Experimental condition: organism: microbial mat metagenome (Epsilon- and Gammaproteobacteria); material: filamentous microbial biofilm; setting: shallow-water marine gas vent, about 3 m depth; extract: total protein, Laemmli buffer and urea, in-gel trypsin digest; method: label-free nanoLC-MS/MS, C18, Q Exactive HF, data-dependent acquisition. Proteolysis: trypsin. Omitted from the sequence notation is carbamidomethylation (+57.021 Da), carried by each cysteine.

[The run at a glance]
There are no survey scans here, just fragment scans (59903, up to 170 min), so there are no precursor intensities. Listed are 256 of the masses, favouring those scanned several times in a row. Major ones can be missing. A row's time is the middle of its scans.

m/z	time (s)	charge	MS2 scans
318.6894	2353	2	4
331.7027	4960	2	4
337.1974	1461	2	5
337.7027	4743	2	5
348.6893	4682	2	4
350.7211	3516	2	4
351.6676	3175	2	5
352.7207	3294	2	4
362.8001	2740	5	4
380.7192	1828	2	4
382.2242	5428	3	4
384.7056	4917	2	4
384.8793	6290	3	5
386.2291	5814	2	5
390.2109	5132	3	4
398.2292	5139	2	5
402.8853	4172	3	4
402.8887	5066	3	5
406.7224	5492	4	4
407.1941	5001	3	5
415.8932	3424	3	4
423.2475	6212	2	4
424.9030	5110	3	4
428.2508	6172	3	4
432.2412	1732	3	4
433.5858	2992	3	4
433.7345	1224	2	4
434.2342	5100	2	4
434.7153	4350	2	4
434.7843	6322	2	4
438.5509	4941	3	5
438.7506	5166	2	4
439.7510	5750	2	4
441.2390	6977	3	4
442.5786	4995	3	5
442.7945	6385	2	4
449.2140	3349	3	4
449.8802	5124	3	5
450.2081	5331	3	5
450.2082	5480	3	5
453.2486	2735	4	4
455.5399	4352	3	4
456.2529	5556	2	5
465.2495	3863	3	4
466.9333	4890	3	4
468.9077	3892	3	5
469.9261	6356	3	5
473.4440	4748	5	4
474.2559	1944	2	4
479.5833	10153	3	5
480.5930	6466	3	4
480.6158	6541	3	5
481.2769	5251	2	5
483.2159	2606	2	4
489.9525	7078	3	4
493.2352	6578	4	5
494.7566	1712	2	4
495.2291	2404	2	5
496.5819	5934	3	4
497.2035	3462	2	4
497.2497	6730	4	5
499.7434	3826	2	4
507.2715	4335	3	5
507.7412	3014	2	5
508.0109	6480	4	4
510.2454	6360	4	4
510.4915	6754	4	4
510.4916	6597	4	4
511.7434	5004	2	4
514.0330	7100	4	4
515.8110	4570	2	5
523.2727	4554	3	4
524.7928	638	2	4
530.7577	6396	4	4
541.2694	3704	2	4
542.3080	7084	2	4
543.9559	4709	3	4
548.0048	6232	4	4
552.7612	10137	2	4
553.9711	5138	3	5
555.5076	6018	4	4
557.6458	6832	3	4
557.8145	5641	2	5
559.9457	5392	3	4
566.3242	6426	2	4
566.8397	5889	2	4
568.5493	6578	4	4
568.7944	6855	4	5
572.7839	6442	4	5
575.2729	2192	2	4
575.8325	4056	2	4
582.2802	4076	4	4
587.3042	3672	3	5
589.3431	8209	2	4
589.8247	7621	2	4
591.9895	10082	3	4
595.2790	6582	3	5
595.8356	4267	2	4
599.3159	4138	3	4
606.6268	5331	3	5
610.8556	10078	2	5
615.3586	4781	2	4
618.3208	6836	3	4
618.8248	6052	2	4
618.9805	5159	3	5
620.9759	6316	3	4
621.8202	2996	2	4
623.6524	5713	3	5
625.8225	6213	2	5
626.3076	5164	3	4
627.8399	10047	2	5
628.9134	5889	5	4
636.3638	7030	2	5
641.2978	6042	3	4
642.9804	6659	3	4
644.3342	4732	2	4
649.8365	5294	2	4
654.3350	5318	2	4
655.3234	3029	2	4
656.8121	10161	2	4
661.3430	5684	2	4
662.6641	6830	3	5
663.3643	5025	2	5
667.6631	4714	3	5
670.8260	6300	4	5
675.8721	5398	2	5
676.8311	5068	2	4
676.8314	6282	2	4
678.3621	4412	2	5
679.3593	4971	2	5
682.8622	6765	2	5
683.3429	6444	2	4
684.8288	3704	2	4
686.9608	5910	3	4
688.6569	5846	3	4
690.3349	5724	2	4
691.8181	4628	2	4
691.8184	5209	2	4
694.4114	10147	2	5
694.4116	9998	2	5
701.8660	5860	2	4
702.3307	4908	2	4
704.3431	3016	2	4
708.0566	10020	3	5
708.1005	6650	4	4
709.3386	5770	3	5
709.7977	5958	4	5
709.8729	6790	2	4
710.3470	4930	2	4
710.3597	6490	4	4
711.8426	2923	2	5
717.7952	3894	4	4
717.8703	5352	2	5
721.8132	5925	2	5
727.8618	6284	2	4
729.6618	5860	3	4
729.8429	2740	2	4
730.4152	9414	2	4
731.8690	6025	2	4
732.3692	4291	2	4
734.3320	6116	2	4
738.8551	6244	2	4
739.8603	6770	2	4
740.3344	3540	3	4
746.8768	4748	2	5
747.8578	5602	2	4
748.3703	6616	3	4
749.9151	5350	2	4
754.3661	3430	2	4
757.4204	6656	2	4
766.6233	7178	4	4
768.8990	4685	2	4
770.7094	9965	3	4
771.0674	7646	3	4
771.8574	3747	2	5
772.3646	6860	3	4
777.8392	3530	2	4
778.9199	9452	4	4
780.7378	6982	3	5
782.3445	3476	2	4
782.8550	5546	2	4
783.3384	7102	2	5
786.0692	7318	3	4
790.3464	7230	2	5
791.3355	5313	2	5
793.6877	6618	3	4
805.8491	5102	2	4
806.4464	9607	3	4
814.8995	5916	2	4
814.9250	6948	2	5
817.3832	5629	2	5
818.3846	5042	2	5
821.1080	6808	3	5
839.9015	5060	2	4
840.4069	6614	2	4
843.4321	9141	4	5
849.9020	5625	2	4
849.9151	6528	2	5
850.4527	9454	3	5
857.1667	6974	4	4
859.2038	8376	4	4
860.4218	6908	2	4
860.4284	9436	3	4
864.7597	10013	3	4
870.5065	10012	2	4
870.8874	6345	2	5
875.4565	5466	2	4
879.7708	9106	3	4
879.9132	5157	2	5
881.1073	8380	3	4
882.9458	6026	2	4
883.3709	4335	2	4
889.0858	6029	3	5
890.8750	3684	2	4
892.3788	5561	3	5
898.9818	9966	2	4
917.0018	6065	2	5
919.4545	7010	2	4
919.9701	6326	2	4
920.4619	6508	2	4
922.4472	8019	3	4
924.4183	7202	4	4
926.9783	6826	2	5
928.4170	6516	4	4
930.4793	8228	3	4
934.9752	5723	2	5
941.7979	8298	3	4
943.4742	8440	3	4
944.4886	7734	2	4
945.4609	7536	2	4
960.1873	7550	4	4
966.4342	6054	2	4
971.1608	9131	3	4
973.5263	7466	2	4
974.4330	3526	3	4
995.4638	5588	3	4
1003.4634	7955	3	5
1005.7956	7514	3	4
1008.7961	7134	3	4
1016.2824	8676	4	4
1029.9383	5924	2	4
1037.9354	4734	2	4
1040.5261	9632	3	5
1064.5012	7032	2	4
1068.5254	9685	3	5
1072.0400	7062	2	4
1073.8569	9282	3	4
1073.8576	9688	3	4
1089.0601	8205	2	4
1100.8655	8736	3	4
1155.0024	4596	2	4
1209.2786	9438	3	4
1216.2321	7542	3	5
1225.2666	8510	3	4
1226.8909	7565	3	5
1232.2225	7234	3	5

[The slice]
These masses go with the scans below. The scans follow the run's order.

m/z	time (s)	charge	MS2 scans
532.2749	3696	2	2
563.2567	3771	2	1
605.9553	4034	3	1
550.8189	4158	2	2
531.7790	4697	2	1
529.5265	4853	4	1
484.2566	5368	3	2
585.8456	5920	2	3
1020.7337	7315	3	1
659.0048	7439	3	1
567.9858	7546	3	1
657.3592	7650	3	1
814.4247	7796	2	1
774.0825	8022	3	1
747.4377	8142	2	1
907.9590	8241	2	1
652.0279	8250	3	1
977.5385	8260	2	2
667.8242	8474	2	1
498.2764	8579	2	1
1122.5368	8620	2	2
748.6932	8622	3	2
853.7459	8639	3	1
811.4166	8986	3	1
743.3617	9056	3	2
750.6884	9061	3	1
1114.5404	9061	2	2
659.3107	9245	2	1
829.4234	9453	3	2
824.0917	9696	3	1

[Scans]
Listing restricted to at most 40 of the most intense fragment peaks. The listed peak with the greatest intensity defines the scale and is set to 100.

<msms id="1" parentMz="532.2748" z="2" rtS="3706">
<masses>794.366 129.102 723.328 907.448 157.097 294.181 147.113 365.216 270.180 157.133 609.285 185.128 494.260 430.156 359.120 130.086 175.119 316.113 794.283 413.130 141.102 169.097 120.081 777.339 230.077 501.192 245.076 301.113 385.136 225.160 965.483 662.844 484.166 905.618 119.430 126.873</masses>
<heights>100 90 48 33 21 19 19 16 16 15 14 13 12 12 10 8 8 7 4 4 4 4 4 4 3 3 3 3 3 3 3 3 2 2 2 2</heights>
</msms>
Identified fragments:
120.081  imm(F)
129.102  a2
130.086  y1-NH3
147.113  y1
157.097  b2
157.133  internal IA-CO
185.128  internal IA
230.077  internal ND
245.076  internal DE
270.180  b3
294.181  y2
301.113  internal AND
316.113  internal DEA
359.120  internal NDE
365.216  y3
430.156  internal ANDE
494.260  y4
609.285  y5
723.328  y6
777.339  y7-NH3
794.366  y7
907.448  y8
Suggested sequence: GVIANDEAFK
Confidence: 99%

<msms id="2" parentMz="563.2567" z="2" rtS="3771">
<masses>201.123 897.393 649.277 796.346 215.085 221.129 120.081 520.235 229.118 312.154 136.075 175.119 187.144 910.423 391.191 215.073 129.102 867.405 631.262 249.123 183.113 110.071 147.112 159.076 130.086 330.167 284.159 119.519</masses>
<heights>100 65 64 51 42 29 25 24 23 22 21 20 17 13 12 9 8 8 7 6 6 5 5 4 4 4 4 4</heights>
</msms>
Identified fragments:
120.081  imm(F)
175.119  y1
201.123  a2
221.129  internal TF-CO
229.118  b2
249.123  internal TF
312.154  b3-H2O
330.167  b3
391.191  y3
520.235  y4
631.262  y5-H2O
649.277  y5
796.346  y6
897.393  y7
Suggested sequence: DLTFEESER
Confidence: 99%

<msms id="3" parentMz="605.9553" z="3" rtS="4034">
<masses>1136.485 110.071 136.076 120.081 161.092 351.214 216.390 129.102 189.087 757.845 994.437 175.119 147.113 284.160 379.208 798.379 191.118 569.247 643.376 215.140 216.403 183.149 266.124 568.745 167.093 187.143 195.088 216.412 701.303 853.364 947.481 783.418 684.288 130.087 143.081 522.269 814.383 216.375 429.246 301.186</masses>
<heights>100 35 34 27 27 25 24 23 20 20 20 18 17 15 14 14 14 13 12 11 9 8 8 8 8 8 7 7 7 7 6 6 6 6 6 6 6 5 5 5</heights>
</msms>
Identified fragments:
110.071  imm(H)
120.081  imm(F)
161.092  a2
167.093  internal GH-CO
175.119  y1
189.087  b2
195.088  internal GH
266.124  internal AGH
284.160  b3-H2O
379.208  internal IAGH
522.269  y4
568.745  y10^2+
701.303  y13^2+
757.845  y14^2+
814.383  y15^2+
853.364  y7
1136.485  y10
Suggested sequence: TSIIAGHPGESDEAFER
Confidence: 90%

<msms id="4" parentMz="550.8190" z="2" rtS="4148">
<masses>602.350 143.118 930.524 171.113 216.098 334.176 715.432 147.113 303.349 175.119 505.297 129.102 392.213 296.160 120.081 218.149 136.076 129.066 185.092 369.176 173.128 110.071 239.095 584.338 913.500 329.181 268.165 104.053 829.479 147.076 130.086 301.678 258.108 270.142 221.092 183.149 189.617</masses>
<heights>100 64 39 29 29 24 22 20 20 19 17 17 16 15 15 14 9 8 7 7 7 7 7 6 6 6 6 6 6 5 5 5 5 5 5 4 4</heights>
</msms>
Identified fragments:
129.102  y1-H2O
130.086  y1-NH3
143.118  a2
147.113  y1
171.113  b2
216.098  internal TN
268.165  internal PLG
301.678  y6^2+
329.181  internal TNL
369.176  b4-NH3
392.213  y4
505.297  y5
584.338  y6-H2O
602.350  y6
715.432  y7
829.479  y8
913.500  y9-NH3
930.524  y9
Suggested sequence: AVTNLPLGSTK
Confidence: 99%

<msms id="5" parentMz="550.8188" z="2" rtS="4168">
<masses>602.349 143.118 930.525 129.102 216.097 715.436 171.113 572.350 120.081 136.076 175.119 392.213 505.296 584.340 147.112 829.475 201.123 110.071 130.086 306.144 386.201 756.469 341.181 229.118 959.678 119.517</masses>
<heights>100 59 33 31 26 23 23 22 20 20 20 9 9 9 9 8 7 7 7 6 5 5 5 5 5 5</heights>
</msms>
Same precursor as scan 4 and at about the same time. The peaks in common include that scan's b2, y1, y4, y5, y6, y7, y8 and y9.
Identified fragments:
129.102  y1-H2O
130.086  y1-NH3
143.118  a2
147.112  y1
171.113  b2
201.123  internal VT
216.097  internal TN
386.201  b4
392.213  y4
505.296  y5
584.340  y6-H2O
602.349  y6
715.436  y7
829.475  y8
930.525  y9
Suggested sequence: AVTNLPLGSTK
Confidence: 99%

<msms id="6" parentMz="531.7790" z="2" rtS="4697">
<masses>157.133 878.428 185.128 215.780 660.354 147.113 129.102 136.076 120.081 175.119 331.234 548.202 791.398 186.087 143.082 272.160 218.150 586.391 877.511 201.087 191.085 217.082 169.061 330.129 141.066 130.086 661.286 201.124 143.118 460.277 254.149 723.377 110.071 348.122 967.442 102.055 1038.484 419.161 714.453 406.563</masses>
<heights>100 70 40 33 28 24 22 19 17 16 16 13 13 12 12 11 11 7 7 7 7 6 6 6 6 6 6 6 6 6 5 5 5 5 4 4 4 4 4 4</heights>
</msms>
Identified fragments:
102.055  imm(E)
129.102  y1-H2O
130.086  y1-NH3
147.113  y1
157.133  a2
185.128  b2
201.087  internal EA
201.124  y2-NH3
218.150  y2
254.149  b3-H2O
272.160  b3
330.129  internal EAE
331.234  y3
348.122  internal SME
419.161  internal SMEA
460.277  y4
660.354  y6
791.398  y7
878.428  y8
Suggested sequence: ALSMEAELAK
Confidence: 98%

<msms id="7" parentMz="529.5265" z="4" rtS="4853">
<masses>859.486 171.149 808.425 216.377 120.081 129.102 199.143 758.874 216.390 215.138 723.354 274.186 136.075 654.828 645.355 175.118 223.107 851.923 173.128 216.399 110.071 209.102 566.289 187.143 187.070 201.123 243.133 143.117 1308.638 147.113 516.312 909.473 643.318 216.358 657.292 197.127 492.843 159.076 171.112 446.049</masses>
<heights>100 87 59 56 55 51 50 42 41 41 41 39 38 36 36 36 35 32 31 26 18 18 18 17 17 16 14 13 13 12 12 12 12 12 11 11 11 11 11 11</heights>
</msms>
Identified fragments:
110.071  imm(H)
136.075  imm(Y)
143.117  a2
171.112  b2
175.118  y1
274.186  y2
566.289  y4
654.828  y11^2+
723.354  y12^2+
758.874  y13^2+
808.425  y6
851.923  y15^2+
909.473  y7
1308.638  y11
Suggested sequence: LGEISVAHN(deam)GNLTNKYEVR
Confidence: 80%
Other contenders: LGEISVAHNGN(deam)LTNKYEVR, probability 15%

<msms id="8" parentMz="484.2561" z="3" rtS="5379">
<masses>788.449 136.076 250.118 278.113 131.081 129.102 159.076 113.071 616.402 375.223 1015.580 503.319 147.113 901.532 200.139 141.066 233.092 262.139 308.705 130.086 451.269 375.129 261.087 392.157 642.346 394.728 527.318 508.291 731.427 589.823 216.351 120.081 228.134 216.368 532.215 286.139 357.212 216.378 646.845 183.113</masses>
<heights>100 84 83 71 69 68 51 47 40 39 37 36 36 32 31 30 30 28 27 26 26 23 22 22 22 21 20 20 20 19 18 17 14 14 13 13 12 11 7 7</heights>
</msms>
Identified fragments:
129.102  y1-H2O
130.086  y1-NH3
131.081  a2
136.076  imm(Y)
141.066  b2-H2O
147.113  y1
159.076  b2
200.139  internal NL-CO
228.134  internal NL
250.118  internal NY-CO
262.139  y2
278.113  internal NY
286.139  internal LGD
308.705  y5^2+
357.212  y3-H2O
375.223  y3
392.157  internal NYN
394.728  y7^2+
451.269  y8^2+
503.319  y4
508.291  y9^2+
532.215  b5-H2O
589.823  y10^2+
616.402  y5
646.845  y11^2+
731.427  y6
788.449  y7
901.532  y8
1015.580  y9
Suggested sequence: GTNYNLGDLKLDK
Confidence: 99%

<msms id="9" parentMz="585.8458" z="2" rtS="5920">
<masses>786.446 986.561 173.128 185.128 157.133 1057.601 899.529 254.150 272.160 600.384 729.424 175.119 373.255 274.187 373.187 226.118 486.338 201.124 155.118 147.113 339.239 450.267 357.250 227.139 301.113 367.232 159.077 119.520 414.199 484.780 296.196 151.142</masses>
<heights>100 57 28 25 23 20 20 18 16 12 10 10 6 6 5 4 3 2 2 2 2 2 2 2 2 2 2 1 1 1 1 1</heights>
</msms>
Identified fragments:
157.133  a2
159.077  internal AS
173.128  internal SI-CO
175.119  y1
185.128  b2
201.124  internal SI
254.150  b3-H2O
272.160  b3
274.187  y2
301.113  internal GEN
367.232  b4-H2O
373.255  y3
414.199  internal IGEN
450.267  y8^2+
484.780  y9-H2O^2+
486.338  y4
600.384  y5
729.424  y6
786.446  y7
899.529  y8
986.561  y9
1057.601  y10
Suggested sequence: IASIGENLVVR
Confidence: 99%

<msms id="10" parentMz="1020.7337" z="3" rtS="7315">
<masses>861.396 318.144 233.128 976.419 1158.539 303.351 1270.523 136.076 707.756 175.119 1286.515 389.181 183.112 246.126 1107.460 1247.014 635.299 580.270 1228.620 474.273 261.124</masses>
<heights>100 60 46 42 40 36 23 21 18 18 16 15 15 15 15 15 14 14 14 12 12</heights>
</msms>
Identified fragments:
136.076  imm(Y)
233.128  internal PY-CO
246.126  a2
261.124  internal PY
318.144  internal PYG
389.181  internal PYGA
635.299  y6
861.396  y8
976.419  y9
1107.460  y10
1270.523  y11
Suggested sequence: CIGCAGCM(ox)MACPYGAIYMDPESNTADK picked at isotope +1
Confidence: 30%
Other contenders: CIGCAGCMM(ox)ACPYGAIYMDPESNTADK picked at isotope +1, probability 30%

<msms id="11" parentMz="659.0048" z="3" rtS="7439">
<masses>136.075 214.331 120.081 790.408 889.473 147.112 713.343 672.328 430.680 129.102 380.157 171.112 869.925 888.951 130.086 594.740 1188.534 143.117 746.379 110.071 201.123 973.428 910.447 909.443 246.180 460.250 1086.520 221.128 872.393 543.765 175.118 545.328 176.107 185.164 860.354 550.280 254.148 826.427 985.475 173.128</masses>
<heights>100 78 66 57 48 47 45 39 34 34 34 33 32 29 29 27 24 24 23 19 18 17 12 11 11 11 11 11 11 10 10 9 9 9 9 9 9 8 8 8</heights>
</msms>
Identified fragments:
129.102  y1-H2O
130.086  y1-NH3
147.112  y1
171.112  a2
246.180  y2
430.680  b8^2+
543.765  b10^2+
545.328  y5
790.408  y7
860.354  b8
888.951  y16^2+
889.473  y8
973.428  b9
1086.520  b10
Suggested sequence: TPGMSRDDLLVMNADIVK
Confidence: 90%

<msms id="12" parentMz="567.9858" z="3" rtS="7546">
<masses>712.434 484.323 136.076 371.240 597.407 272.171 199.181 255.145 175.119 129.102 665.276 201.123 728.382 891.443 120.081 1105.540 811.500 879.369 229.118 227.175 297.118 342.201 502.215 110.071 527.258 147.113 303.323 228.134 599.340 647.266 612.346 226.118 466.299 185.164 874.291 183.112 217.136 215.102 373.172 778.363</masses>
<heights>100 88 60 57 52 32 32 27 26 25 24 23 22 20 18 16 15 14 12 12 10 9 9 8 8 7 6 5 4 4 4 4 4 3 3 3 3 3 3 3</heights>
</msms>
Identified fragments:
136.076  imm(Y)
175.119  y1
199.181  a2
201.123  internal DL-CO
215.102  internal VD
227.175  b2
229.118  internal DL
255.145  y2-NH3
272.171  y2
342.201  internal DLI
371.240  y3
373.172  internal KED
466.299  b4-H2O
484.323  y4
502.215  internal KEDE
597.407  y5
599.340  b5
712.434  y6
728.382  b6
811.500  y7
891.443  b7
1105.540  b9
Suggested sequence: LIKEDEYVDLIVPR
Confidence: 99%

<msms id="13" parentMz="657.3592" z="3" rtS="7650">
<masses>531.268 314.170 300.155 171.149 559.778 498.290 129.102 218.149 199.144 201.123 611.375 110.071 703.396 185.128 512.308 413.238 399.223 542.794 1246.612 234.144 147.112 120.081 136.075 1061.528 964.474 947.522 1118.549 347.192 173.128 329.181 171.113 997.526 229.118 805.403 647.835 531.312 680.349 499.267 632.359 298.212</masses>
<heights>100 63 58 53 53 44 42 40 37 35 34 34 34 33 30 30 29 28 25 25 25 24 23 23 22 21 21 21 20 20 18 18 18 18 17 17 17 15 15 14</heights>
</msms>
Identified fragments:
129.102  y1-H2O
147.112  y1
171.113  internal IG
171.149  a2
185.128  internal IA
199.144  b2
201.123  y2-NH3
218.149  y2
229.118  internal DI
298.212  internal IAI
300.155  internal DIA
314.170  b3
329.181  y3-H2O
347.192  y3
399.223  internal VDIA
413.238  internal DIAI
498.290  b5
499.267  y11-CH4SO^2+
531.268  y11^2+
531.312  y5
559.778  y12^2+
611.375  b6
632.359  y6
680.349  y15^2+
703.396  y7
964.474  y10
997.526  y11-CH4SO
1061.528  y11
1118.549  y12
1246.612  y14
Suggested sequence: VVDIAIIGAGPGGM(ox)ATAIEAK
Confidence: 99%

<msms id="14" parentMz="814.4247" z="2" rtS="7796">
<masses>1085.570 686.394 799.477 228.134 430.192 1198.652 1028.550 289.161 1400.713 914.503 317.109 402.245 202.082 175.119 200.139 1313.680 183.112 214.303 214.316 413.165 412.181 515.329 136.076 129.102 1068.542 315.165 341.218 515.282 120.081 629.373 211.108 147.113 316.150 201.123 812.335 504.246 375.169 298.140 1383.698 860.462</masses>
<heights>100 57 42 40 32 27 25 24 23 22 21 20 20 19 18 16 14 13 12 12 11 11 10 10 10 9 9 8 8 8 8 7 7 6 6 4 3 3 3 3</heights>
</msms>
Identified fragments:
175.119  y1
200.139  a2
202.082  internal NS
211.108  b2-NH3
228.134  b2
289.161  y2
298.140  b3-NH3
315.165  b3
316.150  internal SDL
317.109  internal NSD
341.218  internal NLL
402.245  y3
412.181  b4-H2O
413.165  b4-NH3
430.192  b4
515.329  y4
629.373  y5
686.394  y6
799.477  y7
812.335  b8-NH3
914.503  y8
1028.550  y9
1068.542  y10-NH3
1085.570  y10
1198.652  y11
1313.680  y12
1400.713  y13
Suggested sequence: INSDLGNDLGNLLNR
Confidence: 99%

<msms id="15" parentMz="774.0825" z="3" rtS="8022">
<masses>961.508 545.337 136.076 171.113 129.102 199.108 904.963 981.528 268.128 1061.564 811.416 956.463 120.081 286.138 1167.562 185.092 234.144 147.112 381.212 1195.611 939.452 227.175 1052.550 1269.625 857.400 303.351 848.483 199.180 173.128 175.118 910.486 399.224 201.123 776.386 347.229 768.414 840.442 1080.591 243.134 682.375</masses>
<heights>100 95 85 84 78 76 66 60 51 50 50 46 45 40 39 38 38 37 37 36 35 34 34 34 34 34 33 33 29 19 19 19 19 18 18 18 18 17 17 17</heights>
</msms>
Identified fragments:
129.102  y1-H2O
136.076  imm(Y)
147.112  y1
171.113  a2
173.128  internal SI-CO
185.092  internal PS
199.108  b2
199.180  internal IL-CO
201.123  internal SI
227.175  internal IL
234.144  y2
243.134  internal LE
268.128  b3-H2O
286.138  b3
347.229  y3
381.212  b4-H2O
399.224  b4
682.375  y6
811.416  y7
840.442  y16^2+
904.963  y17^2+
910.486  y8
961.508  y18^2+
981.528  y9
1052.550  y20-H2O^2+
1061.564  y20^2+
1080.591  y10
1195.611  y11
Suggested sequence: TPSILEVEGAKDVAVEAYTLSK
Confidence: 99%

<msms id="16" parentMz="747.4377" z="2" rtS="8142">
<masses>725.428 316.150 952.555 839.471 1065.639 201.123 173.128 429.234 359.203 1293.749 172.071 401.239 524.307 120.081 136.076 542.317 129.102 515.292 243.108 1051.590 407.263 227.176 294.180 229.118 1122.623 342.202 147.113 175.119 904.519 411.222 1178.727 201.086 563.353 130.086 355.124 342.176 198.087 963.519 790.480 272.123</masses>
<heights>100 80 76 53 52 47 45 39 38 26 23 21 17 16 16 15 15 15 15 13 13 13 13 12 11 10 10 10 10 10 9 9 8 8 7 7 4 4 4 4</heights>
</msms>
Identified fragments:
173.128  a2
175.119  y1
201.123  b2
227.176  internal II
229.118  internal DI
316.150  b3
342.176  y3-NH3
342.202  internal DII
359.203  y3
401.239  a4
411.222  b4-H2O
429.234  b4
515.292  y5
524.307  b5-H2O
542.317  b5
725.428  y7
839.471  y8
952.555  y9
1065.639  y10
1178.727  y11
1293.749  y12
Suggested sequence: TVDIILNPLGVPSR
Confidence: 99%
Likely also present: GNAEAFNNLGVLFK/2 at m/z 747.39, with y1 147.113, b2 172.071, b3 243.108, y2 294.180, y3 407.263, y5 563.353, y7 790.480, y8 904.519, y9 1051.590, y10 1122.623

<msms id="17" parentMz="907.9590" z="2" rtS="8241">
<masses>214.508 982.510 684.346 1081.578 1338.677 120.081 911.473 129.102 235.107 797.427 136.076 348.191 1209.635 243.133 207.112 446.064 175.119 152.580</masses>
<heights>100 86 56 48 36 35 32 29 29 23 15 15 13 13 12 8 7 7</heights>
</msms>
Identified fragments:
120.081  imm(F)
136.076  imm(Y)
175.119  y1
207.112  a2
235.107  b2
243.133  internal IE
348.191  b3
684.346  y6
797.427  y7
911.473  y8
982.510  y9
1081.578  y10
1209.635  y11
1338.677  y12
Suggested sequence: AYIEEQVANLGYAFAR
Confidence: 99%

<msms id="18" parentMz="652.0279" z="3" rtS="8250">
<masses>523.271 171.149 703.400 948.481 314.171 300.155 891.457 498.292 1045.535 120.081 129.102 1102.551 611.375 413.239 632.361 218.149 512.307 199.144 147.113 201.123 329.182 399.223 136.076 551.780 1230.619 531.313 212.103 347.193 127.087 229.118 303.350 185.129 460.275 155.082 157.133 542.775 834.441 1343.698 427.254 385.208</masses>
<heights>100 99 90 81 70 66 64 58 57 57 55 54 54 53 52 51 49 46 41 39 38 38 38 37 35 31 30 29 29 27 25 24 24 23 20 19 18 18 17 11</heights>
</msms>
Compared with scan 13, the neutral mass is about 15.99 Da lighter. Recurring here: that scan's b5, b6, y1, y2, y3, y5, y6 and y7. Moved by the same mass, divided by the ion's charge: scan 13's y10 to 948.481, y11 to 1045.535, y11^2+ to 523.271, y12 to 1102.551, y12^2+ to 551.780.
Identified fragments:
127.087  internal GP-CO
129.102  y1-H2O
147.113  y1
155.082  internal GP
157.133  internal IA-CO
171.149  a2
185.129  internal IA
199.144  b2
201.123  y2-NH3
212.103  internal GPG
218.149  y2
229.118  internal DI
300.155  internal DIA
314.171  b3
329.182  y3-H2O
347.193  y3
385.208  internal AIEA
399.223  internal VDIA
413.239  internal DIAI
427.254  b4
460.275  y4
498.292  b5
523.271  y11^2+
531.313  y5
542.775  y12-H2O^2+
551.780  y12^2+
611.375  b6
632.361  y6
703.400  y7
834.441  y8
891.457  y9
948.481  y10
1045.535  y11
1102.551  y12
1230.619  y14
1343.698  y15
Suggested sequence: VVDIAIIGAGPGGMATAIEAK
Confidence: 99%

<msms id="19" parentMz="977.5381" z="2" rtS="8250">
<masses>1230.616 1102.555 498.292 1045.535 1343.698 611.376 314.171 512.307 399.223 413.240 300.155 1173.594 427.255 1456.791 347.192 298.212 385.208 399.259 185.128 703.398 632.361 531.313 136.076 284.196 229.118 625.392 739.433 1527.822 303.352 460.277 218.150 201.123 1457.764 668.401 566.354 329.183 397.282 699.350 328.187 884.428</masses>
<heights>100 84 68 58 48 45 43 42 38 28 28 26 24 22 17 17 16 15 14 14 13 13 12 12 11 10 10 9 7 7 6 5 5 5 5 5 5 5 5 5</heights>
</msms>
Same neutral mass as scan 18, at another charge and at about the same time. The peaks in common include scan 18's y4, y5, y6, y7, y11, y12, y14 and y15.
Identified fragments:
185.128  internal IA
201.123  y2-NH3
218.150  y2
229.118  internal DI
284.196  internal IIG
298.212  internal IAI
300.155  internal DIA
314.171  b3
328.187  internal VDI
329.183  y3-H2O
347.192  y3
385.208  internal AIEA
399.223  internal VDIA
399.259  a4
413.240  internal DIAI
427.255  b4
460.277  y4
498.292  b5
531.313  y5
611.376  b6
632.361  y6
703.398  y7
1045.535  y11
1102.555  y12
1173.594  y13
1230.616  y14
1343.698  y15
1456.791  y16
1527.822  y17
Suggested sequence: VVDIAIIGAGPGGMATAIEAK
Confidence: 99%

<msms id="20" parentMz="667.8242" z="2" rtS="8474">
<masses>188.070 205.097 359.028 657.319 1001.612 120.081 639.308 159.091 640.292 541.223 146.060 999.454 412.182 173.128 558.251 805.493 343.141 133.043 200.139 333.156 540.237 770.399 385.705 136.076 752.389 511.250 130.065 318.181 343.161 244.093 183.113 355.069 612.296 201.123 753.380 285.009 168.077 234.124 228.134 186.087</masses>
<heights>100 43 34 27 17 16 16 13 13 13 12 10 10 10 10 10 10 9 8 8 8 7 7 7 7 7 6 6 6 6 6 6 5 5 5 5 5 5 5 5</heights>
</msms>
Identified fragments:
133.043  imm(C(cam))
159.091  imm(W)
205.097  y1
244.093  internal GGE
318.181  y2
343.161  internal VGGE
412.182  b5-NH3
540.237  b6-H2O
541.223  b6-NH3
558.251  b6
639.308  b7-H2O
640.292  b7-NH3
657.319  b7
752.389  b8-H2O
753.380  b8-NH3
770.399  b8
999.454  b10-H2O
Suggested sequence: QSVGGEVLCSIW
Confidence: 90%

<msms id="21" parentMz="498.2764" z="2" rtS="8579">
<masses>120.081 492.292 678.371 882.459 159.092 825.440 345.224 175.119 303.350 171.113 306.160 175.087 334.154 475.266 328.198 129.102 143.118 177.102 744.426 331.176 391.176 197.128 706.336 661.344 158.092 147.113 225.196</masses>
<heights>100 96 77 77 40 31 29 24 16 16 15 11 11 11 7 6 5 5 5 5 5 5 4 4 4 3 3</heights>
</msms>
Identified fragments:
120.081  imm(F)
143.118  a2
158.092  y1-NH3
159.092  imm(W)
171.113  b2
175.119  y1
306.160  internal FW-CO
328.198  y3-NH3
331.176  y5-NH3^2+
334.154  internal FW
345.224  y3
391.176  internal GFW
475.266  y4-NH3
492.292  y4
661.344  y5-NH3
678.371  y5
825.440  y6
882.459  y7
Suggested sequence: LGFWFGIR
Confidence: 99%

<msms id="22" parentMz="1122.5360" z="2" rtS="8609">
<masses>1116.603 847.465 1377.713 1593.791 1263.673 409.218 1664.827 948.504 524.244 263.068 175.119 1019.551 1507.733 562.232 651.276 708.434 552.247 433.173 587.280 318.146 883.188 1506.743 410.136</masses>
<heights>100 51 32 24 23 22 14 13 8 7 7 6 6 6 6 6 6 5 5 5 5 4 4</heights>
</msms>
Identified fragments:
175.119  y1
263.068  internal M(ox)D
318.146  b3
409.218  y3
410.136  internal M(ox)DF
433.173  b4
524.244  y4
562.232  b5-H2O
587.280  b6-CH4SO
651.276  b6
847.465  y7
948.504  y8
1593.791  y14
1664.827  y15
Suggested sequence: GLM(ox)DFAAENFPSTPLLDYAR
Confidence: 90%

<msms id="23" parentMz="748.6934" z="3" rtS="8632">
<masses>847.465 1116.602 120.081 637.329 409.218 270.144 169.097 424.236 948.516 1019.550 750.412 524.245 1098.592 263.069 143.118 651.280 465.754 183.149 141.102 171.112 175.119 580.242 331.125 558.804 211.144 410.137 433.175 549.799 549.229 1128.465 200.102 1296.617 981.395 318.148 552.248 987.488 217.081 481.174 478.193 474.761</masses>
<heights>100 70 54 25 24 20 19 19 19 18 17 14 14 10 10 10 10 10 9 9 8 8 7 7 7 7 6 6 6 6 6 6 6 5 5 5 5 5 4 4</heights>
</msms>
Same neutral mass as scan 22, in a different charge state and at about the same time. Shared peaks include scan 22's b3, b4, b6, y1, y3, y4, y7 and y8.
Identified fragments:
120.081  imm(F)
143.118  a2
171.112  b2
175.119  y1
183.149  internal PL-CO
211.144  internal PL
263.069  internal M(ox)D
318.148  b3
409.218  y3
410.137  internal M(ox)DF
424.236  y7^2+
433.175  b4
465.754  y8-H2O^2+
474.761  y8^2+
481.174  internal M(ox)DFA
524.245  y4
552.248  a5
580.242  b5
637.329  y5
651.280  b6
750.412  y6
847.465  y7
948.516  y8
Suggested sequence: GLM(ox)DFAAENFPSTPLLDYAR
Confidence: 99%

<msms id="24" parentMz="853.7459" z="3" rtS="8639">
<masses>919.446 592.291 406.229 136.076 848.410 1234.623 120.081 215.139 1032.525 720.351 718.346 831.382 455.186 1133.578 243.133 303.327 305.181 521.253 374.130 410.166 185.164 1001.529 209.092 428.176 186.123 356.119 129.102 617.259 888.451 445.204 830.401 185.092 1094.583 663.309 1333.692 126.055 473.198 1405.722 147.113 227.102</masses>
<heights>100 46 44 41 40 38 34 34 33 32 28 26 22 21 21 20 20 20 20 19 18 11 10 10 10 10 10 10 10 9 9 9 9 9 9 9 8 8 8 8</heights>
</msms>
Identified fragments:
120.081  imm(F)
129.102  y1-H2O
136.076  imm(Y)
147.113  y1
215.139  internal TL
305.181  y3
356.119  b4-H2O
374.130  b4
406.229  y4
445.204  a5
455.186  b5-H2O
473.198  b5
521.253  y5
592.291  y6
720.351  y7
830.401  y8-H2O
831.382  y8-NH3
848.410  y8
919.446  y9
1032.525  y10
1133.578  y11
1234.623  y12
1333.692  y13
Suggested sequence: GDNSVGEFYSVAVTTLAQQADTGTK
Confidence: 99%

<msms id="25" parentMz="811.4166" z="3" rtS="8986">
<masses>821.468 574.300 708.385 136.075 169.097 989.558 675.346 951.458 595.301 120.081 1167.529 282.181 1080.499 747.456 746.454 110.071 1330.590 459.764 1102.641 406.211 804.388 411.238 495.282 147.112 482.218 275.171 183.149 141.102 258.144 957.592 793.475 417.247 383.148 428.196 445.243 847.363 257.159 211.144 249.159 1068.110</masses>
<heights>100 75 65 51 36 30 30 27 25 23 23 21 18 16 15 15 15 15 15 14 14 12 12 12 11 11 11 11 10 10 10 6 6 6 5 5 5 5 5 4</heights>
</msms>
Identified fragments:
110.071  imm(H)
120.081  imm(F)
136.075  imm(Y)
141.102  internal PA-CO
147.112  y1
169.097  internal PA
183.149  internal LP-CO
211.144  internal LP
257.159  y2-H2O
258.144  y2-NH3
275.171  y2
282.181  internal LPA
383.148  b3
406.211  y3
411.238  b7^2+
428.196  internal PAMQ
445.243  internal PALY
459.764  b8^2+
482.218  b4
495.282  b9^2+
574.300  y5
595.301  b5
675.346  y6
708.385  b6
793.475  a7
804.388  y7
821.468  b7
951.458  y8
989.558  b9
1080.499  y9
1102.641  b10
1167.529  y10
1330.590  y11
Suggested sequence: HNMVLLLPALYSEFETPAMQK
Confidence: 99%

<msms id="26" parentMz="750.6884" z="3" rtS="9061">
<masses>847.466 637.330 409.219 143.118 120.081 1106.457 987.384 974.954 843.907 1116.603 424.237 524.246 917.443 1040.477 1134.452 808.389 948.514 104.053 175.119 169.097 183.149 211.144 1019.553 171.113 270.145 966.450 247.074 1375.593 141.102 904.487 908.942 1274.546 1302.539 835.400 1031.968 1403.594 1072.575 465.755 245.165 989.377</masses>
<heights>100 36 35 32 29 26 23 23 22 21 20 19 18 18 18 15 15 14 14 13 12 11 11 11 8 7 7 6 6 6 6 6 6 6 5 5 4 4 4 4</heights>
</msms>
Against scan 23, the neutral mass is about 5.98 Da heavier. Shared peaks include that scan's b2, y1, y3, y4, y5, y7, y7^2+ and y8.
Identified fragments:
104.053  imm(M)
120.081  imm(F)
143.118  a2
171.113  b2
175.119  y1
183.149  internal PL-CO
211.144  internal PL
247.074  internal MD
409.219  y3
424.237  y7^2+
465.755  y8-H2O^2+
524.246  y4
637.330  y5
808.389  y14^2+
835.400  y15-NH3^2+
843.907  y15^2+
847.466  y7
917.443  y16^2+
948.514  y8
966.450  y17-NH3^2+
974.954  y17^2+
1031.968  y18-NH3^2+
1040.477  y18^2+
1274.546  a12
1302.539  b12
1375.593  a13
1403.594  b13
Suggested sequence: GLMDFAAENFPSTPLLDYAR + a sodium ion in place of a proton (+21.982 Da) (site open)
Confidence: 90%

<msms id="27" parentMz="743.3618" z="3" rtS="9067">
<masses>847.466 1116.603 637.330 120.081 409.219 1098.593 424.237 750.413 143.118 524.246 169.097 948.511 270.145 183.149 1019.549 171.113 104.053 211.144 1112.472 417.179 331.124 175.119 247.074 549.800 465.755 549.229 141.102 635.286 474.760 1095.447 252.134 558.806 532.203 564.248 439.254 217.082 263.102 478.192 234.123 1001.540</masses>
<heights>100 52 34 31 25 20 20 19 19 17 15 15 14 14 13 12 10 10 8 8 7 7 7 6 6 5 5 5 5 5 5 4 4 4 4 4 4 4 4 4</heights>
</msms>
Against scan 22, this peptide measures about 15.99 Da lighter. Recurring here: that scan's y1, y3, y4, y7 and y8. Moved by the same mass: that scan's b4 to 417.179, b6 to 635.286.
Identified fragments:
104.053  imm(M)
120.081  imm(F)
143.118  a2
171.113  b2
175.119  y1
183.149  internal PL-CO
211.144  internal PL
247.074  internal MD
263.102  internal DF
409.219  y3
417.179  b4
424.237  y7^2+
439.254  internal PLLD
465.755  y8-H2O^2+
474.760  y8^2+
524.246  y4
564.248  b5
635.286  b6
637.330  y5
750.413  y6
847.466  y7
948.511  y8
Suggested sequence: GLMDFAAENFPSTPLLDYAR
Confidence: 99%

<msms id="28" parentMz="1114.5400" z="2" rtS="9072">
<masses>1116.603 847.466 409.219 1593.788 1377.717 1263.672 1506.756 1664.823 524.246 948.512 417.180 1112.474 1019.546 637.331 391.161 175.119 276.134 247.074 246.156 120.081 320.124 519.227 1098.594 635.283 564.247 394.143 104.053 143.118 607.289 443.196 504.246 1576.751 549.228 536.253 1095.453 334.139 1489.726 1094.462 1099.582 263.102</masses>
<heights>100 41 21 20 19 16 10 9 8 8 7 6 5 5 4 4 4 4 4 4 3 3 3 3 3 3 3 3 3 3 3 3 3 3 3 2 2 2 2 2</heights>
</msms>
Same neutral mass as scan 27, in a different charge state and at about the same time. The peaks in common include scan 27's b5, b6, y1, y3, y4, y5, y7 and y8.
Identified fragments:
104.053  imm(M)
120.081  imm(F)
143.118  a2
175.119  y1
246.156  y2
247.074  internal MD
263.102  internal DF
334.139  internal DFA
391.161  internal ENF
394.143  internal MDF
409.219  y3
417.180  b4
524.246  y4
536.253  a5
564.247  b5
607.289  a6
635.283  b6
637.331  y5
847.466  y7
948.512  y8
1576.751  y14-NH3
1593.788  y14
1664.823  y15
Suggested sequence: GLMDFAAENFPSTPLLDYAR
Confidence: 99%

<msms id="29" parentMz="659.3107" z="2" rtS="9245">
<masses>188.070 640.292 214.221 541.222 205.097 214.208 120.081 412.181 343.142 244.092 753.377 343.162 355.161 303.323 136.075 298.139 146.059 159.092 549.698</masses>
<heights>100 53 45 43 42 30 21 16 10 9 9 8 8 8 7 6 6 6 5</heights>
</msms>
Compared with scan 20, the neutral mass is about 17.03 Da lighter. Recurring here: scan 20's y1. Shifted by that mass: scan 20's b6 to 541.222, b7 to 640.292, b8 to 753.377.
Identified fragments:
159.092  imm(W)
205.097  y1
244.092  internal GGE
298.139  b3
343.162  internal VGGE
355.161  b4
412.181  b5
541.222  b6
640.292  b7
753.377  b8
Suggested sequence: (pyro)-QSVGGEVLCSIW
Confidence: 99%

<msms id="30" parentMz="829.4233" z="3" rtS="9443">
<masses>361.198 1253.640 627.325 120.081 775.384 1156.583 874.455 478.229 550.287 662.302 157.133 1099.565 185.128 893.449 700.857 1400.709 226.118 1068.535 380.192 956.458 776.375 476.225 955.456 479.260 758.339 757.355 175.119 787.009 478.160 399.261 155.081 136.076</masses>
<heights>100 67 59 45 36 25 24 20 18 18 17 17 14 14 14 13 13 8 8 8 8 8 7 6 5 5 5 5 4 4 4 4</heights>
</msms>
Identified fragments:
120.081  imm(F)
155.081  internal PG
157.133  a2
175.119  y1
185.128  b2
226.118  internal PQ
361.198  y2
380.192  internal PGPQ
399.261  b4
476.225  y3
478.160  internal TM(ox)DN
479.260  internal PGPQV
550.287  y8^2+
627.325  y10^2+
662.302  y4
700.857  y11^2+
757.355  b7-H2O
758.339  b7-NH3
775.384  y5
874.455  y6
955.456  b9-H2O
956.458  b9-H2O isotope
1068.535  b10-H2O
1099.565  y8
1156.583  y9
1253.640  y10
1400.709  y11
Suggested sequence: ALLTM(ox)DNPTIFPGPQVLWDWR
Confidence: 99%

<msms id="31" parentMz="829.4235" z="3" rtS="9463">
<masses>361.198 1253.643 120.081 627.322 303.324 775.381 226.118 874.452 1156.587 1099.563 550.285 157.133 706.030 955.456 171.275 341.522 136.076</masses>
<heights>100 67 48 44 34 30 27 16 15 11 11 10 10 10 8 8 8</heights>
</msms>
Same precursor as scan 30 and at about the same time. The peaks in common include that scan's y2, y6, y8, y8^2+, y9, y10 and y10^2+.
Identified fragments:
120.081  imm(F)
157.133  a2
226.118  internal PQ
361.198  y2
550.285  y8^2+
627.322  y10^2+
874.452  y6
955.456  b9-H2O
1099.563  y8
1156.587  y9
1253.643  y10
Suggested sequence: ALLTM(ox)DNPTIFPGPQVLWDWR
Confidence: 90%

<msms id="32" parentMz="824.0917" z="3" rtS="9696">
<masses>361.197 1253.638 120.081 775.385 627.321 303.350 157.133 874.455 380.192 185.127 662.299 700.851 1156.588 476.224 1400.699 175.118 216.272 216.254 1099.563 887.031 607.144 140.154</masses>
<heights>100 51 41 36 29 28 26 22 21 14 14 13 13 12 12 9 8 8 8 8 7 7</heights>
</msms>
Compared with scan 30, this peptide measures about 15.99 Da lighter. The peaks in common include scan 30's y5, y6, y8, y9, y10, y10^2+, y11 and y11^2+.
Identified fragments:
120.081  imm(F)
157.133  a2
175.118  y1
185.127  b2
361.197  y2
380.192  internal PGPQ
476.224  y3
627.321  y10^2+
662.299  y4
700.851  y11^2+
775.385  y5
874.455  y6
1099.563  y8
1156.588  y9
1253.638  y10
1400.699  y11
Suggested sequence: ALLTMDNPTIFPGPQVLWDWR
Confidence: 99%

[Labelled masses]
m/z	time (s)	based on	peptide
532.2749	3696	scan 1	GVIANDEAFK
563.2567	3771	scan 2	DLTFEESER
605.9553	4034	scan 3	TSIIAGHPGESDEAFER
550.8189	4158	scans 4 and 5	AVTNLPLGSTK
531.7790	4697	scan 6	ALSMEAELAK
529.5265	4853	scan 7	LGEISVAHN(deam)GNLTNKYEVR (site uncertain)
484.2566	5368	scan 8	GTNYNLGDLKLDK
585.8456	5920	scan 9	IASIGENLVVR
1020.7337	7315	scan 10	CIGCAGCM(ox)MACPYGAIYMDPESNTADK picked at isotope +1 (only a guess)
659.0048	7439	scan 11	TPGMSRDDLLVMNADIVK
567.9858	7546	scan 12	LIKEDEYVDLIVPR
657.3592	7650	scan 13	VVDIAIIGAGPGGM(ox)ATAIEAK
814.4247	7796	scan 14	INSDLGNDLGNLLNR
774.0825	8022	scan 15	TPSILEVEGAKDVAVEAYTLSK
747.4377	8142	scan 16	TVDIILNPLGVPSR
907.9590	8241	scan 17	AYIEEQVANLGYAFAR
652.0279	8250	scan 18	VVDIAIIGAGPGGMATAIEAK
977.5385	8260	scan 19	VVDIAIIGAGPGGMATAIEAK
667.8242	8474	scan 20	QSVGGEVLCSIW
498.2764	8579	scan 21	LGFWFGIR
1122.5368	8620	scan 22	GLM(ox)DFAAENFPSTPLLDYAR
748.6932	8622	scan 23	GLM(ox)DFAAENFPSTPLLDYAR
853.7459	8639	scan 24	GDNSVGEFYSVAVTTLAQQADTGTK
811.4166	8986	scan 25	HNMVLLLPALYSEFETPAMQK
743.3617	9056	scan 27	GLMDFAAENFPSTPLLDYAR
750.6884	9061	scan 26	GLMDFAAENFPSTPLLDYAR with a sodium ion in place of a proton (+21.982 Da) (unlocalised)
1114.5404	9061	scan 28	GLMDFAAENFPSTPLLDYAR
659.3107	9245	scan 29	(pyro)-QSVGGEVLCSIW
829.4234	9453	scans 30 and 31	ALLTM(ox)DNPTIFPGPQVLWDWR
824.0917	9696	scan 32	ALLTMDNPTIFPGPQVLWDWR